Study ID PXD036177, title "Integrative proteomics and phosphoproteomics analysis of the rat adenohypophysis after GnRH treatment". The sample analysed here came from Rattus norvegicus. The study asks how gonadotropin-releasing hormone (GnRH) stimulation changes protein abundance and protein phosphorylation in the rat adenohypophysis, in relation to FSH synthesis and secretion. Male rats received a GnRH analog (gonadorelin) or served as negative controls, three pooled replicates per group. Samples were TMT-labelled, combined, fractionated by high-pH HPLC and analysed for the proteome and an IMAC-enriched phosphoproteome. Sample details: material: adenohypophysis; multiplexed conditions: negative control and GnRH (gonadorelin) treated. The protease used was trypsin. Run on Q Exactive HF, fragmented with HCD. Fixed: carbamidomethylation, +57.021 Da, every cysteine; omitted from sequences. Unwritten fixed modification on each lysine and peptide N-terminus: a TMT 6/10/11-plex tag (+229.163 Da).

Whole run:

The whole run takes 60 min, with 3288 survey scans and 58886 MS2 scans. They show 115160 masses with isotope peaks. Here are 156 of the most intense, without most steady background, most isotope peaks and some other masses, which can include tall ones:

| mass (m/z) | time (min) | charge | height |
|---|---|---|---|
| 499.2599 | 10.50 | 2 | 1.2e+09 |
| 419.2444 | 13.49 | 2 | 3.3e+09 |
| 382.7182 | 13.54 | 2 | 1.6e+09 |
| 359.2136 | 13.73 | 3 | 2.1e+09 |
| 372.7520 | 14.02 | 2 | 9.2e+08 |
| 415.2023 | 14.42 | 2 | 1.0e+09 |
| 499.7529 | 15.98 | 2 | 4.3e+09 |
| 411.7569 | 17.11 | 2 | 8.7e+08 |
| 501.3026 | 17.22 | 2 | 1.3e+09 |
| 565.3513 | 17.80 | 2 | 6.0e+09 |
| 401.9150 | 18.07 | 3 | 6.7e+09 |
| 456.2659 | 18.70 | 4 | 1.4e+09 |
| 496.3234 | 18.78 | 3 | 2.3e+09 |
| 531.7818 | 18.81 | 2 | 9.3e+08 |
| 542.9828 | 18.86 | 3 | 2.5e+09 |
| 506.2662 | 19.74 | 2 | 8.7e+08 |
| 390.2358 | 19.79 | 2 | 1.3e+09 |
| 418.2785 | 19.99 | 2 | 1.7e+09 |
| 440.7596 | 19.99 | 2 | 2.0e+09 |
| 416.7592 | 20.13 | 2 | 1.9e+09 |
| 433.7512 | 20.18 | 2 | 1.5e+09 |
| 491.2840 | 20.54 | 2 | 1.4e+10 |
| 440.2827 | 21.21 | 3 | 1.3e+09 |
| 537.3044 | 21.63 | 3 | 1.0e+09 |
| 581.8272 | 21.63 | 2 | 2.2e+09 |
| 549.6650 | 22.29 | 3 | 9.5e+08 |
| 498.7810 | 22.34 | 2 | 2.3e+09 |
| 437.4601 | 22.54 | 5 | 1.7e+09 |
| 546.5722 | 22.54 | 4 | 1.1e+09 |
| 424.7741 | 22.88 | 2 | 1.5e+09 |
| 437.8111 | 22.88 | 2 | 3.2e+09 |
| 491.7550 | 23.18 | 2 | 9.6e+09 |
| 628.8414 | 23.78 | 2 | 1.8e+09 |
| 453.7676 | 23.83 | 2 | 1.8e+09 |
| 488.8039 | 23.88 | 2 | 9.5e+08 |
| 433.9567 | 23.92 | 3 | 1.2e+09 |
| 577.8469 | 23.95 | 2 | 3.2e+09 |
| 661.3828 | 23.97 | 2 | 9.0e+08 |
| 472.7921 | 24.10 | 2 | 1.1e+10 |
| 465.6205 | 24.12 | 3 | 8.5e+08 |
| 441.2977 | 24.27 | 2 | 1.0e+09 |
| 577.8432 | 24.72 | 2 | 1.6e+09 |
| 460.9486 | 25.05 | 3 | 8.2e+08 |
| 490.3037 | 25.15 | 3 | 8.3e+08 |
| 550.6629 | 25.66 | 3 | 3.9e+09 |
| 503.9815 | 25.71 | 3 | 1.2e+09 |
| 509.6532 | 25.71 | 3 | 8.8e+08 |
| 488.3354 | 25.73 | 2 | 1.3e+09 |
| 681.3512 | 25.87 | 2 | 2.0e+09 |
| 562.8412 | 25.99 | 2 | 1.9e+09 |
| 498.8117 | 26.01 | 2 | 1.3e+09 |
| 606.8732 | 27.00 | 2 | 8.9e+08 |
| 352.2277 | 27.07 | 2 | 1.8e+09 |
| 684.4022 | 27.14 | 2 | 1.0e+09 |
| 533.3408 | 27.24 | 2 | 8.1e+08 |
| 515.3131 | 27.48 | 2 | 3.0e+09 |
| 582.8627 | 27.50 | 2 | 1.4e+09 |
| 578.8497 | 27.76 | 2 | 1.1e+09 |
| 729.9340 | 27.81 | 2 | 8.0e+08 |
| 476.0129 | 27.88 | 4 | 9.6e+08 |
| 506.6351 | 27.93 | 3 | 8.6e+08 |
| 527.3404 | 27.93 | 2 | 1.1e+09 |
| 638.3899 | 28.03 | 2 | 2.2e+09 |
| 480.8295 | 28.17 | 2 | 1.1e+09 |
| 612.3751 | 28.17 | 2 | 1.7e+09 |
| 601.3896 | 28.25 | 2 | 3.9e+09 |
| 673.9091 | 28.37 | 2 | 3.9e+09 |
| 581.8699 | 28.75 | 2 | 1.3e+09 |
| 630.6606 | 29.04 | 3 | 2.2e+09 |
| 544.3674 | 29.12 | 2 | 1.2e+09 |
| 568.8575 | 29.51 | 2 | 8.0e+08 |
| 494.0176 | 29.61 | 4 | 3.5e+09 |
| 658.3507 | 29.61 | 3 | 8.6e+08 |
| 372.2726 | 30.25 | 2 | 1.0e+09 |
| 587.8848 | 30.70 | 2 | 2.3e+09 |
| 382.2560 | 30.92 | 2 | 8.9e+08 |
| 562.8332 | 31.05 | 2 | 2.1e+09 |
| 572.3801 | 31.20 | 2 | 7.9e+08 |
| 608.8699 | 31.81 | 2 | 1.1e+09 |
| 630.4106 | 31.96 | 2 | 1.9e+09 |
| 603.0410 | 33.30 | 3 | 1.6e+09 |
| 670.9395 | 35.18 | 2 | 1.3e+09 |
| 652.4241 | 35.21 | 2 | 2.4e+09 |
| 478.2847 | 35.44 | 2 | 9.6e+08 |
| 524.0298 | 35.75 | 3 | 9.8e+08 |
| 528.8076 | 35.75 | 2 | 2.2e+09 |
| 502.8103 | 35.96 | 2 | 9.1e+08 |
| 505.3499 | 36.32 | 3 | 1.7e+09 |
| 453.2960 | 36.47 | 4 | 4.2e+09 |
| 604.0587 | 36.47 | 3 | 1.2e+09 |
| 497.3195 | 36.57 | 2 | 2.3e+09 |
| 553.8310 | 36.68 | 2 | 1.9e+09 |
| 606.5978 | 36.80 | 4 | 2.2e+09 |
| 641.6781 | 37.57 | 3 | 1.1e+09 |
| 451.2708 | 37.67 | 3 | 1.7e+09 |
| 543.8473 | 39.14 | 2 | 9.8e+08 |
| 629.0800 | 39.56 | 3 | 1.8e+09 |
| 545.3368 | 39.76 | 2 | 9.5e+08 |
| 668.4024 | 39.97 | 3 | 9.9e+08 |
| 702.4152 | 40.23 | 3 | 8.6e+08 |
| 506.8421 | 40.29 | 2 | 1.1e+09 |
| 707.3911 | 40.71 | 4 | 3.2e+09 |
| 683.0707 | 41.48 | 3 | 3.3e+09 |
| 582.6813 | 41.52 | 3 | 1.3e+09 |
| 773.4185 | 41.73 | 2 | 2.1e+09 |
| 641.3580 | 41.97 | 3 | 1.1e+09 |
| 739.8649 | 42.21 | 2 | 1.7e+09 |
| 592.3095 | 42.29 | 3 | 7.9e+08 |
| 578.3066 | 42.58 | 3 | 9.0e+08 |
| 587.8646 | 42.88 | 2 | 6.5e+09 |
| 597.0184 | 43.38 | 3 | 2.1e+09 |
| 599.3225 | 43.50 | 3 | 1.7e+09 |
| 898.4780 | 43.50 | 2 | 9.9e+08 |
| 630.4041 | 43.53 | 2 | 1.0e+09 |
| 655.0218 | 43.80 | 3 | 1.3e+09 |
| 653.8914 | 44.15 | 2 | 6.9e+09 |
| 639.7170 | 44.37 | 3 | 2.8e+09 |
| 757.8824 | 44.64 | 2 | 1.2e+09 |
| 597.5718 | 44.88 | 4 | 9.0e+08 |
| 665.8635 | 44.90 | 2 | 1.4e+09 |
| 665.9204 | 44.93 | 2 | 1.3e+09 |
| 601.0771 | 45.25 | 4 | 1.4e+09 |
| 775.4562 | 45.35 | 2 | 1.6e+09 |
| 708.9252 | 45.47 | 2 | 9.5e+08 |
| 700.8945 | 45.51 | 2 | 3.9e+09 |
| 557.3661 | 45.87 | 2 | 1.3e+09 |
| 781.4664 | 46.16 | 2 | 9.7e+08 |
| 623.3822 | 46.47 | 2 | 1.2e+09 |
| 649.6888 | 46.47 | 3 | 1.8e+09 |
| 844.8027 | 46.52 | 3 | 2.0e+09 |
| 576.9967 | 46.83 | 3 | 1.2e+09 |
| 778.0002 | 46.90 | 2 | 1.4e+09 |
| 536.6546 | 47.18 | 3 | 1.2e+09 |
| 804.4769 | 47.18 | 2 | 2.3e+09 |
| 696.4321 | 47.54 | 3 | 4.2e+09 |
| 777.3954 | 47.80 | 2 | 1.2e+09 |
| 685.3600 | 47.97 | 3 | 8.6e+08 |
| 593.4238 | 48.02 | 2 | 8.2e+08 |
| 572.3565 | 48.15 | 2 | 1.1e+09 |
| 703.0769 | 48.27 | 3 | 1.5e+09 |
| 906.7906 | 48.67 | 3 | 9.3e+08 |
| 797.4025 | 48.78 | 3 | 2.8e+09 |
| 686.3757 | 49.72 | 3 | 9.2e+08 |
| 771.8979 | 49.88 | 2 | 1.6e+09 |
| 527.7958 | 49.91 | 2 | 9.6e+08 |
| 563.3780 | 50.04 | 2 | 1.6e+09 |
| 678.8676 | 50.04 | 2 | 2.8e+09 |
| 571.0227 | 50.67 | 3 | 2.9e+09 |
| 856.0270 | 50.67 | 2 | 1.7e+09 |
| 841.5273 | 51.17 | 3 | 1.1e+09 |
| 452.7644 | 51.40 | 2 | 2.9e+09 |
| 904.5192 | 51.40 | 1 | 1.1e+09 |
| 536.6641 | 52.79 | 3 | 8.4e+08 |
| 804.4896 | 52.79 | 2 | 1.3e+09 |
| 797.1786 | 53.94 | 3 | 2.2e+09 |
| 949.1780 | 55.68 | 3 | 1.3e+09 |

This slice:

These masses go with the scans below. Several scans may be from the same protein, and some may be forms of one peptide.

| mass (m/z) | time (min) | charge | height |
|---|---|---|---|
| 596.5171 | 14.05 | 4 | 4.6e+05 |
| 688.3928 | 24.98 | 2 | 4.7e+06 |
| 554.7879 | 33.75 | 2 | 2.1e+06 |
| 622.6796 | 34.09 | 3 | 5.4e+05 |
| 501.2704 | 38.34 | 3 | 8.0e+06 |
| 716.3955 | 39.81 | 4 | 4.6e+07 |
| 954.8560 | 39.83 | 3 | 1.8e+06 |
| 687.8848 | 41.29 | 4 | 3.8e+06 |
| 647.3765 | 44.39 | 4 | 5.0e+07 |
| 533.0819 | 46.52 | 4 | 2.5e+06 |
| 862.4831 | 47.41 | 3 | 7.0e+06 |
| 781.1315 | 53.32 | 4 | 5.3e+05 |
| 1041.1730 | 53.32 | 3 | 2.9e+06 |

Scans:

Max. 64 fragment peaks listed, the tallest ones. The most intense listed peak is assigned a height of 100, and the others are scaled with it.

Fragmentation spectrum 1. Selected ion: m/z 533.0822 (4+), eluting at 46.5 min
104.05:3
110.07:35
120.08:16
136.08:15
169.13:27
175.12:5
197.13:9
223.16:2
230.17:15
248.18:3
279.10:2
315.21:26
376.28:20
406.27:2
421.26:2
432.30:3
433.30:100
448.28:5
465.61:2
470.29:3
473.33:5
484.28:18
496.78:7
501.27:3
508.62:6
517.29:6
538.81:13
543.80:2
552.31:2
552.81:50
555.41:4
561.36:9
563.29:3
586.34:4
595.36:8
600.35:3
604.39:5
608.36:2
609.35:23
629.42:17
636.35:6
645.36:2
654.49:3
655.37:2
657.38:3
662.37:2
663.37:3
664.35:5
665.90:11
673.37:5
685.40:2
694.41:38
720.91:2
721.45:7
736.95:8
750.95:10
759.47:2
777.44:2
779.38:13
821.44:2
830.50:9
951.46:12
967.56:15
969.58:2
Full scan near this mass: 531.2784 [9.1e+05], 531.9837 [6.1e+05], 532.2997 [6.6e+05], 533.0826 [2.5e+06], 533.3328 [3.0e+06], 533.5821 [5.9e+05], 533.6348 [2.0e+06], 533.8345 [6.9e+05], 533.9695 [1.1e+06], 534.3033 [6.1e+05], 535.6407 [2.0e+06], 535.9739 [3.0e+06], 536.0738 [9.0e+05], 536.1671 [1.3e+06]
Assignment: FALPTAHHILGLPVGK
Certainty: 99%
Other possibilities: none
Source protein: NADH-cytochrome b5 reductase 1 (Cyb5r1, Q5EB81)
Annotated peaks:
104.05:3 unknown
110.07:35 Imm-H
120.08:16 Imm-F
136.08:15 unknown
169.13:27 int. PV-CO
175.12:5 unknown
197.13:9 int. PV
223.16:2 unknown
230.17:15 tag ion
248.18:3 unknown
279.10:2 unknown
315.21:26 y4 2+
376.28:20 y1
406.27:2 unknown
421.26:2 int. HILG
432.30:3 unknown
433.30:100 y2
448.28:5 b2
465.61:2 unknown
470.29:3 unknown
473.33:5 unknown
484.28:18 b7 2+
496.78:7 unknown
501.27:3 unknown
508.62:6 unknown
517.29:6 unknown
538.81:13 unknown
543.80:2 b8-H2O 2+
552.31:2 unknown
552.81:50 b8 2+
555.41:4 unknown
561.36:9 b3
563.29:3 unknown
586.34:4 unknown
595.36:8 unknown
600.35:3 b9-H2O 2+
604.39:5 unknown
608.36:2 unknown
609.35:23 b9 2+
629.42:17 y4
636.35:6 unknown
645.36:2 unknown
654.49:3 unknown
655.37:2 unknown
657.38:3 unknown
662.37:2 unknown
663.37:3 unknown
664.35:5 unknown
665.90:11 b10 2+
673.37:5 unknown
685.40:2 b11-H2O 2+
694.41:38 b11 2+
720.91:2 unknown
721.45:7 unknown
736.95:8 unknown
750.95:10 b12 2+
759.47:2 b5
777.44:2 unknown
779.38:13 unknown
821.44:2 unknown
830.50:9 b6
951.46:12 unknown
967.56:15 b7
969.58:2 unknown

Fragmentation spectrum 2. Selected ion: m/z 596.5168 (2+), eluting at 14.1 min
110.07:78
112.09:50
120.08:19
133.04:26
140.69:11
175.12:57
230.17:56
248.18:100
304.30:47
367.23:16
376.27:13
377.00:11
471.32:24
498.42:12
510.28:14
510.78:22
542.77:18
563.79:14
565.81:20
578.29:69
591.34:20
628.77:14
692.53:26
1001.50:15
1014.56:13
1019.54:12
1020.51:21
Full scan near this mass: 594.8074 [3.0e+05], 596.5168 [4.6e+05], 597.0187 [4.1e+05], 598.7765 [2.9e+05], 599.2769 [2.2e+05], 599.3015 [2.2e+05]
Assignment: unidentified

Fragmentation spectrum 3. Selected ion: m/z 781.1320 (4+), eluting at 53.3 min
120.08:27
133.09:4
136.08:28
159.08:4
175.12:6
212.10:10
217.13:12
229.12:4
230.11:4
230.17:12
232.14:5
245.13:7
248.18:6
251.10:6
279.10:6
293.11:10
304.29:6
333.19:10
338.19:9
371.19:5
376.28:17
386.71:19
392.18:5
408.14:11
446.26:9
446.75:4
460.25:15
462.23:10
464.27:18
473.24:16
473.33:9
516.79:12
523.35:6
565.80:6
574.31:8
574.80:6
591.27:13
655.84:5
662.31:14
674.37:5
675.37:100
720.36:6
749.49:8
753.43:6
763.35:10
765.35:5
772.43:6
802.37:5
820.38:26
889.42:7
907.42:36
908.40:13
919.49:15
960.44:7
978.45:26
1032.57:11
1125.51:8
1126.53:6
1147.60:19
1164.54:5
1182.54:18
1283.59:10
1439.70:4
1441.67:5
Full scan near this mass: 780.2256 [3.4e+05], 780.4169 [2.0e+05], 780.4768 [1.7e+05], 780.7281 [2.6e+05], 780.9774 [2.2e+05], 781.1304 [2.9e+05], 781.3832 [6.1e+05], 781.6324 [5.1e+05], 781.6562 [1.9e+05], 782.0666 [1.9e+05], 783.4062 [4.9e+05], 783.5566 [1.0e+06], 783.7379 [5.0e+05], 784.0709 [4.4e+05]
Assignment: SFPNPFLDYEVAASATGFASGTAEETGR
Certainty: 99%
Other possibilities: none
Source protein: RCG52346, isoform CRA_b (rCG_52346, A6K128)
Annotated peaks:
120.08:27 Imm-F
133.09:4 unknown
136.08:28 Imm-Y
159.08:4 int. AS
175.12:6 y1
212.10:10 int. PN
217.13:12 int. FP-CO
229.12:4 int. LD
230.11:4 int. AAS
230.17:12 tag ion
232.14:5 y2
245.13:7 int. FP
248.18:6 unknown
251.10:6 int. DY-CO
279.10:6 int. DY
293.11:10 int. YE
304.29:6 unknown
333.19:10 y3
338.19:9 unknown
371.19:5 int. EVAA
376.28:17 unknown
386.71:19 unknown
392.18:5 int. LDY
408.14:11 int. DYE
446.26:9 b2-H2O
446.75:4 unknown
460.25:15 unknown
462.23:10 y4
464.27:18 b2
473.24:16 int. PFLD
473.33:9 unknown
516.79:12 unknown
523.35:6 unknown
565.80:6 unknown
574.31:8 unknown
574.80:6 unknown
591.27:13 y5
655.84:5 unknown
662.31:14 y6
674.37:5 unknown
675.37:100 b4
720.36:6 unknown
749.49:8 unknown
753.43:6 unknown
763.35:10 y7
765.35:5 unknown
772.43:6 b5
802.37:5 y8-H2O
820.38:26 y8
889.42:7 y9-H2O
907.42:36 y9
908.40:13 unknown
919.49:15 b6
960.44:7 y10-H2O
978.45:26 y10
1032.57:11 b7
1125.51:8 y11
1126.53:6 unknown
1147.60:19 b8
1164.54:5 y12-H2O
1182.54:18 y12
1283.59:10 y13
1439.70:4 b10
1441.67:5 y15

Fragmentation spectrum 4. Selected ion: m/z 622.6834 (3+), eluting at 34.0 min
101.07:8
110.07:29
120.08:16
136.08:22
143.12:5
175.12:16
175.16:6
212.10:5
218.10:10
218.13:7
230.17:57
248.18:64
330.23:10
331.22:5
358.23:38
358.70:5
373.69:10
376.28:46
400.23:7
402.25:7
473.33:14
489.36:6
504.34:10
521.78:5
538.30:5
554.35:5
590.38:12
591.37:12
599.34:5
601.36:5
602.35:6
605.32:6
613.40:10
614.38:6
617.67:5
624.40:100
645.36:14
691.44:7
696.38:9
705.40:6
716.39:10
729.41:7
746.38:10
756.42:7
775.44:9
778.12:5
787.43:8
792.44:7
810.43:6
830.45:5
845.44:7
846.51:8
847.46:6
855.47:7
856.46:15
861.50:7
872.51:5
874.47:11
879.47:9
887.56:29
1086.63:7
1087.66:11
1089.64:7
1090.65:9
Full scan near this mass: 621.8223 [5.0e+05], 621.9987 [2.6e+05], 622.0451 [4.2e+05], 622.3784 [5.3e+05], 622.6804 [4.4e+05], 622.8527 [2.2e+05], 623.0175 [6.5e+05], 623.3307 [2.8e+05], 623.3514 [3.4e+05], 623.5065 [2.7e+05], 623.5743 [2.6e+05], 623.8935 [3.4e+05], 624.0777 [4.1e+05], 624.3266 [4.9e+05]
Assignment: MLGNAASLSSNSQK
Certainty: 90%
Other possibilities: none
Source protein: Laminin subunit gamma 3 (Lamc3, A0ABK0LIN4)
Annotated peaks:
101.07:8 Imm-Q
110.07:29 unknown
120.08:16 unknown
136.08:22 unknown
143.12:5 unknown
175.12:16 unknown
175.16:6 unknown
212.10:5 unknown
218.10:10 unknown
218.13:7 unknown
230.17:57 tag ion
248.18:64 unknown
330.23:10 unknown
331.22:5 unknown
358.23:38 unknown
358.70:5 unknown
373.69:10 unknown
376.28:46 y1
400.23:7 unknown
402.25:7 unknown
473.33:14 unknown
489.36:6 unknown
504.34:10 y2
521.78:5 unknown
538.30:5 unknown
554.35:5 unknown
590.38:12 unknown
591.37:12 y3
599.34:5 unknown
601.36:5 unknown
602.35:6 unknown
605.32:6 unknown
613.40:10 unknown
614.38:6 unknown
617.67:5 unknown
624.40:100 unknown
645.36:14 b4
691.44:7 unknown
696.38:9 unknown
705.40:6 y4
716.39:10 b5
729.41:7 unknown
746.38:10 unknown
756.42:7 unknown
775.44:9 unknown
778.12:5 unknown
787.43:8 b6
792.44:7 y5
810.43:6 unknown
830.45:5 unknown
845.44:7 unknown
846.51:8 unknown
847.46:6 unknown
855.47:7 unknown
856.46:15 b7-H2O
861.50:7 unknown
872.51:5 unknown
874.47:11 b7
879.47:9 y6
887.56:29 unknown
1086.63:7 unknown
1087.66:11 unknown
1089.64:7 unknown
1090.65:9 unknown
Likely interfering peptide: QPVMAIK [z=2] - y2 at 489.36; b3 at 554.35; y4 at 691.44; b5 at 756.42; y6 at 887.56

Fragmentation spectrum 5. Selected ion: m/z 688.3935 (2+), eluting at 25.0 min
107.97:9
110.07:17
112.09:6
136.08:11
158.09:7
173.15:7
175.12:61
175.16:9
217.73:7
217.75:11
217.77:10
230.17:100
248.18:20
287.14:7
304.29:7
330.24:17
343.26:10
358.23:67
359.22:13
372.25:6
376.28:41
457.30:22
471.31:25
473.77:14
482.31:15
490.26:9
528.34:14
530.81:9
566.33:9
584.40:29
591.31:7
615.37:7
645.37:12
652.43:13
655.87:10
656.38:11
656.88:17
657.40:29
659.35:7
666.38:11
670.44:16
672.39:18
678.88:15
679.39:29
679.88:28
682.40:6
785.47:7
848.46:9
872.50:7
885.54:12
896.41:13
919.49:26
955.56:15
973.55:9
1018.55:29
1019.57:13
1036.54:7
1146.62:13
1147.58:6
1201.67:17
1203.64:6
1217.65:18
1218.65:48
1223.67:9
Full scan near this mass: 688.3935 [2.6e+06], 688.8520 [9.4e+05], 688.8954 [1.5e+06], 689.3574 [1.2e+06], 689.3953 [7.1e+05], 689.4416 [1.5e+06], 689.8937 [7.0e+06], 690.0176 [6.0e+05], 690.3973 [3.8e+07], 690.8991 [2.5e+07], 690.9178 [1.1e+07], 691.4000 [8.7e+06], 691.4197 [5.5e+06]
Assignment: QVASGLSTVER
Certainty: 99%
Other possibilities: none
Source protein: Laminin subunit gamma 3 (Lamc3, A0ABK0LIN4)
Annotated peaks:
107.97:9 unknown
110.07:17 unknown
112.09:6 Imm-R-NH3
136.08:11 unknown
158.09:7 y1-NH3
173.15:7 unknown
175.12:61 y1
175.16:9 unknown
217.73:7 unknown
217.75:11 unknown
217.77:10 unknown
230.17:100 tag ion
248.18:20 unknown
287.14:7 y2-NH3
304.29:7 unknown
330.24:17 a1
343.26:10 unknown
358.23:67 b1
359.22:13 unknown
372.25:6 unknown
376.28:41 unknown
457.30:22 b2
471.31:25 unknown
473.77:14 unknown
482.31:15 unknown
490.26:9 unknown
528.34:14 b3
530.81:9 unknown
566.33:9 unknown
584.40:29 unknown
591.31:7 y5
615.37:7 b4
645.37:12 unknown
652.43:13 unknown
655.87:10 unknown
656.38:11 unknown
656.88:17 unknown
657.40:29 unknown
659.35:7 unknown
666.38:11 unknown
670.44:16 unknown
672.39:18 b5
678.88:15 unknown
679.39:29 parent-H2O 2+
679.88:28 parent-NH3 2+
682.40:6 unknown
785.47:7 b6
848.46:9 y8
872.50:7 b7
885.54:12 unknown
896.41:13 unknown
919.49:26 y9
955.56:15 unknown
973.55:9 b8
1018.55:29 y10
1019.57:13 unknown
1036.54:7 unknown
1146.62:13 unknown
1147.58:6 unknown
1201.67:17 b10
1203.64:6 unknown
1217.65:18 unknown
1218.65:48 unknown
1223.67:9 unknown

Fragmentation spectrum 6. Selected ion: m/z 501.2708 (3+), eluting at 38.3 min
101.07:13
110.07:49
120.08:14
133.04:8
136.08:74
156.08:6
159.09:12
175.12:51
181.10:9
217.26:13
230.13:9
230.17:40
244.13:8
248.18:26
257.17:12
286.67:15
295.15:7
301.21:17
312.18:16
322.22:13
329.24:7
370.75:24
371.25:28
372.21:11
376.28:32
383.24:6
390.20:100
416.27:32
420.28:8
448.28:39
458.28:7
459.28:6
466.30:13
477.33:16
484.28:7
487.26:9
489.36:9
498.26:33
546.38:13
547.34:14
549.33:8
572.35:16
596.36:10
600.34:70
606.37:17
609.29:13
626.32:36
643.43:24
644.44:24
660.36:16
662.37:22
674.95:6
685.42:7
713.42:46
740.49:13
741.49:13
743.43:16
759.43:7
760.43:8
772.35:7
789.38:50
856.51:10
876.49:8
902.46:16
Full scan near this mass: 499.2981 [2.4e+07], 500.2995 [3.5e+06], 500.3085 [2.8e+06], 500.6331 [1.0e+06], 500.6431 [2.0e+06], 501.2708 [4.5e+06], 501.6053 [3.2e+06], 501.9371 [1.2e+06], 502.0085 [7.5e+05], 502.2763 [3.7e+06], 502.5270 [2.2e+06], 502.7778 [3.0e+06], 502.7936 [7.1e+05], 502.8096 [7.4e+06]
Assignment: CPLLYQWHR
Certainty: 99%
Other possibilities: none
Source protein: RCG52346, isoform CRA_b (rCG_52346, A6K128)
Annotated peaks:
101.07:13 Imm-Q
110.07:49 Imm-H
120.08:14 unknown
133.04:8 Imm-C(cam)
136.08:74 Imm-Y
156.08:6 unknown
159.09:12 Imm-W
175.12:51 y1
181.10:9 unknown
217.26:13 unknown
230.13:9 unknown
230.17:40 tag ion
244.13:8 unknown
248.18:26 unknown
257.17:12 unknown
286.67:15 unknown
295.15:7 y2-NH3
301.21:17 unknown
312.18:16 y2
322.22:13 unknown
329.24:7 unknown
370.75:24 unknown
371.25:28 unknown
372.21:11 unknown
376.28:32 unknown
383.24:6 unknown
390.20:100 b1
416.27:32 unknown
420.28:8 unknown
448.28:39 unknown
458.28:7 unknown
459.28:6 unknown
466.30:13 unknown
477.33:16 unknown
484.28:7 unknown
487.26:9 b2
489.36:9 unknown
498.26:33 y3
546.38:13 unknown
547.34:14 unknown
549.33:8 unknown
572.35:16 a3
596.36:10 unknown
600.34:70 b3
606.37:17 unknown
609.29:13 y4-NH3
626.32:36 y4
643.43:24 unknown
644.44:24 unknown
660.36:16 unknown
662.37:22 unknown
674.95:6 unknown
685.42:7 a4
713.42:46 b4
740.49:13 unknown
741.49:13 unknown
743.43:16 unknown
759.43:7 unknown
760.43:8 unknown
772.35:7 y5-NH3
789.38:50 y5
856.51:10 unknown
876.49:8 b5
902.46:16 y6
Likely interfering peptide: SVPM[Oxidation]VPPGIK [z=3] - y1 at 376.28; b2 at 416.27; y2 at 489.36; y3 at 546.38; y4 at 643.43; b4 at 660.36; y5 at 740.49; b5 at 759.43

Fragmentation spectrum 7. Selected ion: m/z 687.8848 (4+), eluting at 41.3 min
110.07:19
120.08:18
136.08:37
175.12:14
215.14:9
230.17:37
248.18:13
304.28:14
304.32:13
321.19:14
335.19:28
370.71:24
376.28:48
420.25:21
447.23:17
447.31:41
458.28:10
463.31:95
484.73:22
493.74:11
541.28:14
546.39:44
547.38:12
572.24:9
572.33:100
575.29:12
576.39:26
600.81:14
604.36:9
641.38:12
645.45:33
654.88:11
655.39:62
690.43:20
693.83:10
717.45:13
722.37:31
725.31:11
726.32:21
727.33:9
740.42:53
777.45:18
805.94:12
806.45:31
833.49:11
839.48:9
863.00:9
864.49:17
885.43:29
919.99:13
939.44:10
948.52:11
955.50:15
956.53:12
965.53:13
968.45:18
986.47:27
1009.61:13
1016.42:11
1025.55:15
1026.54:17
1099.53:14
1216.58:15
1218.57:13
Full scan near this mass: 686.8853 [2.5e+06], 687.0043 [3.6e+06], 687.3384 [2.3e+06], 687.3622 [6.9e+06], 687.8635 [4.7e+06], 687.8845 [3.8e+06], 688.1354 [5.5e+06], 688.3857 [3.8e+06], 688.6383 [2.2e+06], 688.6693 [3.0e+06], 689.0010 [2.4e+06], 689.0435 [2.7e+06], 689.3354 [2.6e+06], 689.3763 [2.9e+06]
Assignment: IDNPAVADIYTEHAHQVVVAK
Certainty: 99%
Other possibilities: none
Source protein: WD repeat-containing protein 1 (Wdr1, Q5RKI0)
Annotated peaks:
110.07:19 Imm-H
120.08:18 unknown
136.08:37 Imm-Y
175.12:14 unknown
215.14:9 unknown
230.17:37 tag ion
248.18:13 unknown
304.28:14 unknown
304.32:13 unknown
321.19:14 unknown
335.19:28 unknown
370.71:24 unknown
376.28:48 y1
420.25:21 unknown
447.23:17 unknown
447.31:41 y2
458.28:10 b2
463.31:95 unknown
484.73:22 unknown
493.74:11 unknown
541.28:14 unknown
546.39:44 y3
547.38:12 unknown
572.24:9 unknown
572.33:100 b3
575.29:12 unknown
576.39:26 unknown
600.81:14 unknown
604.36:9 unknown
641.38:12 unknown
645.45:33 y4
654.88:11 unknown
655.39:62 unknown
690.43:20 unknown
693.83:10 unknown
717.45:13 unknown
722.37:31 unknown
725.31:11 unknown
726.32:21 unknown
727.33:9 unknown
740.42:53 b5
777.45:18 unknown
805.94:12 y12 2+
806.45:31 unknown
833.49:11 unknown
839.48:9 b6
863.00:9 unknown
864.49:17 unknown
885.43:29 unknown
919.99:13 y14 2+
939.44:10 unknown
948.52:11 unknown
955.50:15 y15 2+
956.53:12 unknown
965.53:13 unknown
968.45:18 unknown
986.47:27 unknown
1009.61:13 unknown
1016.42:11 unknown
1025.55:15 b8
1026.54:17 b8 iso1
1099.53:14 unknown
1216.58:15 unknown
1218.57:13 unknown

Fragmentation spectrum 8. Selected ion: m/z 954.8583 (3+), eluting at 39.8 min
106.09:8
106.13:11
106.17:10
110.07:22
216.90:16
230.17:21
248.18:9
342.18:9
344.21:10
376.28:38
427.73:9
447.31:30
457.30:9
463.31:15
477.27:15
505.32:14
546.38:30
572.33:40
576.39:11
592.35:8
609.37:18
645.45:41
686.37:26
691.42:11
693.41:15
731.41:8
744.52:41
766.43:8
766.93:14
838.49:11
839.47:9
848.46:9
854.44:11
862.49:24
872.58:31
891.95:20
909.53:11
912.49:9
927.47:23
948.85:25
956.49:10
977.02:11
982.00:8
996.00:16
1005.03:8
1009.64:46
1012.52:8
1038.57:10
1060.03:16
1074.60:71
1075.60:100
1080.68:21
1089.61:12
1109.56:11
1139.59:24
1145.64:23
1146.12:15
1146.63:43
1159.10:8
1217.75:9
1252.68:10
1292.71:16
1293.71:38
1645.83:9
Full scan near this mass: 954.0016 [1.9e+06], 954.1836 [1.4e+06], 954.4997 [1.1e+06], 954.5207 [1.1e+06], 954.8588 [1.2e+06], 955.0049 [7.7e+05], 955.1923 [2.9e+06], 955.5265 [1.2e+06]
Compared with scan 7, this peptide measures about 114.04 Da heavier. The peaks in common include scan 7's y1, y2, y3 and y4. Moved by the same mass: that scan's b2 to 572.33 (b3 here), b3 to 686.37 (b4 here), b8 to 1139.59 (b9 here).
Assignment: NIDNPAVADIYTEHAHQVVVAK
Certainty: 99%
Other possibilities: none
Source protein: WD repeat-containing protein 1 (Wdr1, Q5RKI0)
Annotated peaks:
106.09:8 unknown
106.13:11 unknown
106.17:10 unknown
110.07:22 Imm-H
216.90:16 unknown
230.17:21 tag ion
248.18:9 unknown
342.18:9 unknown
344.21:10 b1
376.28:38 y1
427.73:9 unknown
447.31:30 y2
457.30:9 b2
463.31:15 unknown
477.27:15 unknown
505.32:14 y7 2+
546.38:30 y3
572.33:40 b3
576.39:11 unknown
592.35:8 unknown
609.37:18 y9 2+
645.45:41 y4
686.37:26 b4
691.42:11 unknown
693.41:15 unknown
731.41:8 unknown
744.52:41 y5
766.43:8 unknown
766.93:14 unknown
838.49:11 unknown
839.47:9 unknown
848.46:9 unknown
854.44:11 unknown
862.49:24 y13 2+
872.58:31 y6
891.95:20 b14 2+
909.53:11 unknown
912.49:9 unknown
927.47:23 b15 2+
948.85:25 parent-H2O 3+
956.49:10 unknown
977.02:11 unknown
982.00:8 unknown
996.00:16 b16 2+
1005.03:8 unknown
1009.64:46 y7
1012.52:8 unknown
1038.57:10 unknown
1060.03:16 b17 2+
1074.60:71 unknown
1075.60:100 unknown
1080.68:21 y8
1089.61:12 unknown
1109.56:11 b18 2+
1139.59:24 b9
1145.64:23 unknown
1146.12:15 y19 2+
1146.63:43 unknown
1159.10:8 b19 2+
1217.75:9 unknown
1252.68:10 b10
1292.71:16 unknown
1293.71:38 unknown
1645.83:9 b13

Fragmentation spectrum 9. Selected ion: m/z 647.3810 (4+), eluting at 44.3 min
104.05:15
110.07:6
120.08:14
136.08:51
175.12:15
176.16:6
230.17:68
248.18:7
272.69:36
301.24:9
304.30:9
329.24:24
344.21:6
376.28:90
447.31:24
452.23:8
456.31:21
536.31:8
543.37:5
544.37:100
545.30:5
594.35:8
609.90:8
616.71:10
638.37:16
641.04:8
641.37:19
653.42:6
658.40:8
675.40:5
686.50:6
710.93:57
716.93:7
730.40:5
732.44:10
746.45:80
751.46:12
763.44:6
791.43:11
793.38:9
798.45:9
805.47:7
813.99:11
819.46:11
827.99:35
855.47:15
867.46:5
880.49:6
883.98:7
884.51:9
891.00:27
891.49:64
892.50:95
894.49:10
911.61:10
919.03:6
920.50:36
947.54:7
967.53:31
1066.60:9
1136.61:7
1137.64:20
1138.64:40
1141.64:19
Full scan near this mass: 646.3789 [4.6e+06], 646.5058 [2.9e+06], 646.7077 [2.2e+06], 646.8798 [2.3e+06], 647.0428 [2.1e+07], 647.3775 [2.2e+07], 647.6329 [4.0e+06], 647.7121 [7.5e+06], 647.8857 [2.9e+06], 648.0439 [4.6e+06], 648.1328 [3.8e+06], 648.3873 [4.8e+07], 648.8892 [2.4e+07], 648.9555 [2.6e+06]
Assignment: VKPQPPLSDAYLSGMPAK
Certainty: 99%
Other possibilities: none
Source protein: Large proline-rich protein BAG6 (Bag6, Q6MG49)
Annotated peaks:
104.05:15 Imm-M
110.07:6 unknown
120.08:14 unknown
136.08:51 Imm-Y
175.12:15 unknown
176.16:6 unknown
230.17:68 tag ion
248.18:7 unknown
272.69:36 y3 2+
301.24:9 a1
304.30:9 unknown
329.24:24 b1
344.21:6 unknown
376.28:90 y1
447.31:24 y2
452.23:8 unknown
456.31:21 b4 2+
536.31:8 unknown
543.37:5 unknown
544.37:100 y3
545.30:5 unknown
594.35:8 unknown
609.90:8 b7 2+
616.71:10 unknown
638.37:16 unknown
641.04:8 unknown
641.37:19 unknown
653.42:6 b8 2+
658.40:8 unknown
675.40:5 y4
686.50:6 b2
710.93:57 b9 2+
716.93:7 unknown
730.40:5 unknown
732.44:10 y5
746.45:80 b10 2+
751.46:12 unknown
763.44:6 unknown
791.43:11 unknown
793.38:9 unknown
798.45:9 unknown
805.47:7 unknown
813.99:11 unknown
819.46:11 y6
827.99:35 b11 2+
855.47:15 unknown
867.46:5 unknown
880.49:6 unknown
883.98:7 unknown
884.51:9 unknown
891.00:27 unknown
891.49:64 unknown
892.50:95 unknown
894.49:10 unknown
911.61:10 b4
919.03:6 b13-H2O 2+
920.50:36 unknown
947.54:7 b14-H2O 2+
967.53:31 unknown
1066.60:9 unknown
1136.61:7 unknown
1137.64:20 unknown
1138.64:40 unknown
1141.64:19 unknown

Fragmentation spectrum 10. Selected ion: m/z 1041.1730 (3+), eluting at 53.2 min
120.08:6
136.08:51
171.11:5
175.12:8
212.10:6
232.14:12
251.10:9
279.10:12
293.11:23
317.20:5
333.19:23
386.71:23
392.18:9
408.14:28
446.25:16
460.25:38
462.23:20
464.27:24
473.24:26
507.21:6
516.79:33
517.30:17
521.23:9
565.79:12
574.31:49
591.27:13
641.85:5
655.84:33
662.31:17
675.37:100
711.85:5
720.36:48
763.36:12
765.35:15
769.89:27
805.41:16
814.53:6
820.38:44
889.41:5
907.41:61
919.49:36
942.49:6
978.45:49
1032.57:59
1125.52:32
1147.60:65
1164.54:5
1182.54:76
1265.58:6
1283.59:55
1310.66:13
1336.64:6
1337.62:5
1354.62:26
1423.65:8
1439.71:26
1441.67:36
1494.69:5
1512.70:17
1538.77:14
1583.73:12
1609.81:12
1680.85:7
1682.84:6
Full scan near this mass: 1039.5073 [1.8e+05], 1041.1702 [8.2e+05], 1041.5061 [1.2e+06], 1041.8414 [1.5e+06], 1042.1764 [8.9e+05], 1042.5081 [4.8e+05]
The same neutral mass as scan 3, at another charge and at about the same time. Recurring here: scan 3's y7, y8, y9, y10, y11, y12, y13 and y15.
Assignment: SFPNPFLDYEVAASATGFASGTAEETGR
Certainty: 99%
Other possibilities: none
Source protein: RCG52346, isoform CRA_b (rCG_52346, A6K128)
Annotated peaks:
120.08:6 Imm-F
136.08:51 Imm-Y
171.11:5 int. VA
175.12:8 y1
212.10:6 int. PN
232.14:12 y2
251.10:9 int. DY-CO
279.10:12 int. DY
293.11:23 int. YE
317.20:5 b1
333.19:23 y3
386.71:23 unknown
392.18:9 int. LDY
408.14:28 int. DYE
446.25:16 unknown
460.25:38 unknown
462.23:20 y4
464.27:24 b2
473.24:26 int. PFLD
507.21:6 int. DYEV
516.79:33 unknown
517.30:17 unknown
521.23:9 int. LDYE
565.79:12 unknown
574.31:49 unknown
591.27:13 y5
641.85:5 unknown
655.84:33 unknown
662.31:17 y6
675.37:100 b4
711.85:5 unknown
720.36:48 unknown
763.36:12 y7
765.35:15 int. PFLDYE
769.89:27 unknown
805.41:16 unknown
814.53:6 unknown
820.38:44 y8
889.41:5 y9-H2O
907.41:61 y9
919.49:36 b6
942.49:6 unknown
978.45:49 y10
1032.57:59 b7
1125.52:32 y11
1147.60:65 b8
1164.54:5 y12-H2O
1182.54:76 y12
1265.58:6 y13-H2O
1283.59:55 y13
1310.66:13 b9
1336.64:6 unknown
1337.62:5 unknown
1354.62:26 y14
1423.65:8 y15-H2O
1439.71:26 b10
1441.67:36 y15
1494.69:5 y16-H2O
1512.70:17 y16
1538.77:14 b11
1583.73:12 y17
1609.81:12 b12
1680.85:7 b13
1682.84:6 unknown

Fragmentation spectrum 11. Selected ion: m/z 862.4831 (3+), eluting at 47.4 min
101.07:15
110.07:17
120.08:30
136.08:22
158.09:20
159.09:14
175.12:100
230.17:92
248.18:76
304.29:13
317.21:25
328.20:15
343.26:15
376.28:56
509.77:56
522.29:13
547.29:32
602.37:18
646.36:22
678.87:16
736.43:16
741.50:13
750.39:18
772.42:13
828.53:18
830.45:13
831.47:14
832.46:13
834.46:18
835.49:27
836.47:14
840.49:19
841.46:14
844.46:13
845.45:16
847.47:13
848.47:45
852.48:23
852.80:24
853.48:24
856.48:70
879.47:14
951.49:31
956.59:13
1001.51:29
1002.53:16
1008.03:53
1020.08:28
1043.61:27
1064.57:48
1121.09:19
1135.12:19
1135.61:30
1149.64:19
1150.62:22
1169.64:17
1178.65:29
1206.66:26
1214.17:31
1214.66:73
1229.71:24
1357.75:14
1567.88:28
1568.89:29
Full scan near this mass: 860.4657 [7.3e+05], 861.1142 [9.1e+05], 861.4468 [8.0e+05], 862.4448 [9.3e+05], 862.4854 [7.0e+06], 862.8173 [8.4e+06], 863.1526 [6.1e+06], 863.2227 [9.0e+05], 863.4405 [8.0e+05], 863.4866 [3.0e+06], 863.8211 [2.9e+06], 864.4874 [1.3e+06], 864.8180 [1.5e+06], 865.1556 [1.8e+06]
Assignment: STEVSERPLQWSQSGILLGLR
Certainty: 99%
Other possibilities: none
Source protein: Laminin subunit gamma 3 (Lamc3, A0ABK0LIN4)
Annotated peaks:
101.07:15 Imm-Q
110.07:17 unknown
120.08:30 unknown
136.08:22 unknown
158.09:20 y1-NH3
159.09:14 Imm-W
175.12:100 y1
230.17:92 tag ion
248.18:76 unknown
304.29:13 unknown
317.21:25 b1
328.20:15 y3-NH3
343.26:15 unknown
376.28:56 unknown
509.77:56 b7 2+
522.29:13 unknown
547.29:32 b3
602.37:18 unknown
646.36:22 b4
678.87:16 b10 2+
736.43:16 unknown
741.50:13 y7
750.39:18 unknown
772.42:13 unknown
828.53:18 y8
830.45:13 unknown
831.47:14 unknown
832.46:13 unknown
834.46:18 unknown
835.49:27 unknown
836.47:14 unknown
840.49:19 unknown
841.46:14 unknown
844.46:13 unknown
845.45:16 unknown
847.47:13 unknown
848.47:45 unknown
852.48:23 unknown
852.80:24 unknown
853.48:24 unknown
856.48:70 parent-H2O 3+
879.47:14 b13 2+
951.49:31 b15 2+
956.59:13 y9
1001.51:29 b7-NH3
1002.53:16 unknown
1008.03:53 b16 2+
1020.08:28 y18 2+
1043.61:27 y10
1064.57:48 b17 2+
1121.09:19 unknown
1135.12:19 y20 2+
1135.61:30 unknown
1149.64:19 unknown
1150.62:22 unknown
1169.64:17 unknown
1178.65:29 unknown
1206.66:26 unknown
1214.17:31 unknown
1214.66:73 unknown
1229.71:24 y11
1357.75:14 y12
1567.88:28 y14
1568.89:29 y14 iso1

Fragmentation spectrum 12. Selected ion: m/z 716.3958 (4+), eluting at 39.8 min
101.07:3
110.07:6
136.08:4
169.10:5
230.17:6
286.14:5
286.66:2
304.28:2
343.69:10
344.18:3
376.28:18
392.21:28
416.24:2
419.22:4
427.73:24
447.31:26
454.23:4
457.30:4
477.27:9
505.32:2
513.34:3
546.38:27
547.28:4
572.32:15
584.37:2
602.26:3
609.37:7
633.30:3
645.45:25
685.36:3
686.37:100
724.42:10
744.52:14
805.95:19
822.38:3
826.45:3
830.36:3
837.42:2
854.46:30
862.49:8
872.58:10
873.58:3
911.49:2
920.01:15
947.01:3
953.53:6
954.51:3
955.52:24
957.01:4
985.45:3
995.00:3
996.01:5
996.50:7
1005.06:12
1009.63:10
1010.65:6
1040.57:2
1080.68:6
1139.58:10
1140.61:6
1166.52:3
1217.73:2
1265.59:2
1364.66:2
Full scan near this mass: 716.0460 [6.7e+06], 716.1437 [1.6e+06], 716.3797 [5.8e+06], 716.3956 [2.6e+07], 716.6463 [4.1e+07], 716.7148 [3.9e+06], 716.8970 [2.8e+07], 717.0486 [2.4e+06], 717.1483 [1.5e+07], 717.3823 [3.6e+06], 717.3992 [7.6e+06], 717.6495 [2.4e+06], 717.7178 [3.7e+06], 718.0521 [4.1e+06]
Same neutral mass as scan 8, in a different charge state and at about the same time. Recurring here: scan 8's y4, y5, y6, y7, y7 2+, y8, y9 2+ and y13 2+.
Assignment: NIDNPAVADIYTEHAHQVVVAK
Certainty: 99%
Other possibilities: none
Source protein: WD repeat-containing protein 1 (Wdr1, Q5RKI0)
Annotated peaks:
101.07:3 Imm-Q
110.07:6 Imm-H
136.08:4 Imm-Y
169.10:5 int. PA
230.17:6 tag ion
286.14:5 int. VAD
286.66:2 unknown
304.28:2 unknown
343.69:10 unknown
344.18:3 unknown
376.28:18 y1
392.21:28 unknown
416.24:2 unknown
419.22:4 unknown
427.73:24 unknown
447.31:26 y2
454.23:4 int. PAVAD
457.30:4 b2
477.27:9 unknown
505.32:2 y7 2+
513.34:3 unknown
546.38:27 y3
547.28:4 unknown
572.32:15 b3
584.37:2 unknown
602.26:3 unknown
609.37:7 y9 2+
633.30:3 unknown
645.45:25 y4
685.36:3 unknown
686.37:100 b4
724.42:10 y11 2+
744.52:14 y5
805.95:19 y12 2+
822.38:3 unknown
826.45:3 unknown
830.36:3 unknown
837.42:2 b6-NH3
854.46:30 b6
862.49:8 y13 2+
872.58:10 y6
873.58:3 unknown
911.49:2 y14-NH3 2+
920.01:15 y14 2+
947.01:3 y15-NH3 2+
953.53:6 b7
954.51:3 unknown
955.52:24 y15 2+
957.01:4 unknown
985.45:3 unknown
995.00:3 unknown
996.01:5 b16 2+
996.50:7 b16 2+ iso1
1005.06:12 y16 2+
1009.63:10 y7
1010.65:6 unknown
1040.57:2 y17 2+
1080.68:6 y8
1139.58:10 b9
1140.61:6 unknown
1166.52:3 unknown
1217.73:2 y9
1265.59:2 unknown
1364.66:2 unknown

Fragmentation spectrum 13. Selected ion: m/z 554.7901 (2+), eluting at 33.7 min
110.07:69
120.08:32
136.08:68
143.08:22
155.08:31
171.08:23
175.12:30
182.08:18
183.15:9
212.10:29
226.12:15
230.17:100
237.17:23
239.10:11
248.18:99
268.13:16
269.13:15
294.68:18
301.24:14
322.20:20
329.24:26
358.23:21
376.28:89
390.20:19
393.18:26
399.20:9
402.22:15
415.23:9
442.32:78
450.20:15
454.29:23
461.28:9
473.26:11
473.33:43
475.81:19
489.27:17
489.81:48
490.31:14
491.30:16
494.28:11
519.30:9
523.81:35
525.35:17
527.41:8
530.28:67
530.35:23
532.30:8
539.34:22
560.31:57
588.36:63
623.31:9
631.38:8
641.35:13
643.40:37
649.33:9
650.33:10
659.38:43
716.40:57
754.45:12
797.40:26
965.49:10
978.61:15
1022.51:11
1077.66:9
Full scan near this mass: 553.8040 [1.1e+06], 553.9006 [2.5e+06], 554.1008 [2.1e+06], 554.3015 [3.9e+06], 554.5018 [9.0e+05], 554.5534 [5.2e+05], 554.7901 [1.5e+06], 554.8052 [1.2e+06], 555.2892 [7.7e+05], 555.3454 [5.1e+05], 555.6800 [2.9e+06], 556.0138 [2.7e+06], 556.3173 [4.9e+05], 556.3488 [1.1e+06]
Assignment: CVAVGPGGY
Certainty: 99%
Other possibilities: none
Source protein: WD repeat-containing protein 1 (Wdr1, Q5RKI0)
Annotated peaks:
110.07:69 unknown
120.08:32 unknown
136.08:68 Imm-Y
143.08:22 unknown
155.08:31 unknown
171.08:23 unknown
175.12:30 unknown
182.08:18 y1
183.15:9 unknown
212.10:29 unknown
226.12:15 unknown
230.17:100 tag ion
237.17:23 unknown
239.10:11 y2
248.18:99 unknown
268.13:16 unknown
269.13:15 unknown
294.68:18 unknown
301.24:14 unknown
322.20:20 unknown
329.24:26 unknown
358.23:21 unknown
376.28:89 unknown
390.20:19 b1
393.18:26 y4
399.20:9 unknown
402.22:15 unknown
415.23:9 unknown
442.32:78 unknown
450.20:15 y5
454.29:23 unknown
461.28:9 a2
473.26:11 unknown
473.33:43 unknown
475.81:19 unknown
489.27:17 b2
489.81:48 unknown
490.31:14 unknown
491.30:16 unknown
494.28:11 unknown
519.30:9 unknown
523.81:35 unknown
525.35:17 unknown
527.41:8 unknown
530.28:67 unknown
530.35:23 unknown
532.30:8 unknown
539.34:22 unknown
560.31:57 b3
588.36:63 unknown
623.31:9 unknown
631.38:8 a4
641.35:13 unknown
643.40:37 unknown
649.33:9 unknown
650.33:10 unknown
659.38:43 b4
716.40:57 b5
754.45:12 unknown
797.40:26 unknown
965.49:10 unknown
978.61:15 unknown
1022.51:11 unknown
1077.66:9 unknown

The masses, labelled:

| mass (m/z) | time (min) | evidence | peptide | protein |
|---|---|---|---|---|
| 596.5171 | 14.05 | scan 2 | unknown | - |
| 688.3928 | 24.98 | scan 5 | QVASGLSTVER | Lamc3 |
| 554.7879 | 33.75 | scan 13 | CVAVGPGGY | Wdr1 |
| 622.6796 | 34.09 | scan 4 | MLGNAASLSSNSQK | Lamc3 |
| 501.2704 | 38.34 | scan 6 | CPLLYQWHR | RCG52346, isoform CRA_b (A6K128) |
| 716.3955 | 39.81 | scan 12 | NIDNPAVADIYTEHAHQVVVAK | Wdr1 |
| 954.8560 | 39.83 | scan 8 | NIDNPAVADIYTEHAHQVVVAK | Wdr1 |
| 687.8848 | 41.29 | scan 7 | IDNPAVADIYTEHAHQVVVAK | Wdr1 |
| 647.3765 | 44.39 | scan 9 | VKPQPPLSDAYLSGMPAK | Bag6 |
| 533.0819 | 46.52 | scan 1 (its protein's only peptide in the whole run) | FALPTAHHILGLPVGK | Cyb5r1 (rests on one peptide) |
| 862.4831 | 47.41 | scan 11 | STEVSERPLQWSQSGILLGLR | Lamc3 |
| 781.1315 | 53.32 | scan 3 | SFPNPFLDYEVAASATGFASGTAEETGR | RCG52346, isoform CRA_b (A6K128) |
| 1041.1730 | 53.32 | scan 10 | SFPNPFLDYEVAASATGFASGTAEETGR | RCG52346, isoform CRA_b (A6K128) |

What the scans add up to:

- Scans 3, 6 and 10: 2 peptides of RCG52346, isoform CRA_b (rCG_52346, A6K128). These scans cover residues 22-49 and 248-256 of its 423 residues.
- Scans 4, 5 and 11: 3 peptides of Laminin subunit gamma 3 (Lamc3, A0ABK0LIN4). These scans cover residues 575-595, 1447-1460 and 1523-1533 of its 1637 residues.
- Scans 7, 8, 12 and 13: 3 peptides of WD repeat-containing protein 1 (Wdr1, Q5RKI0). These scans cover residues 44-65 and 412-420 of its 606 residues.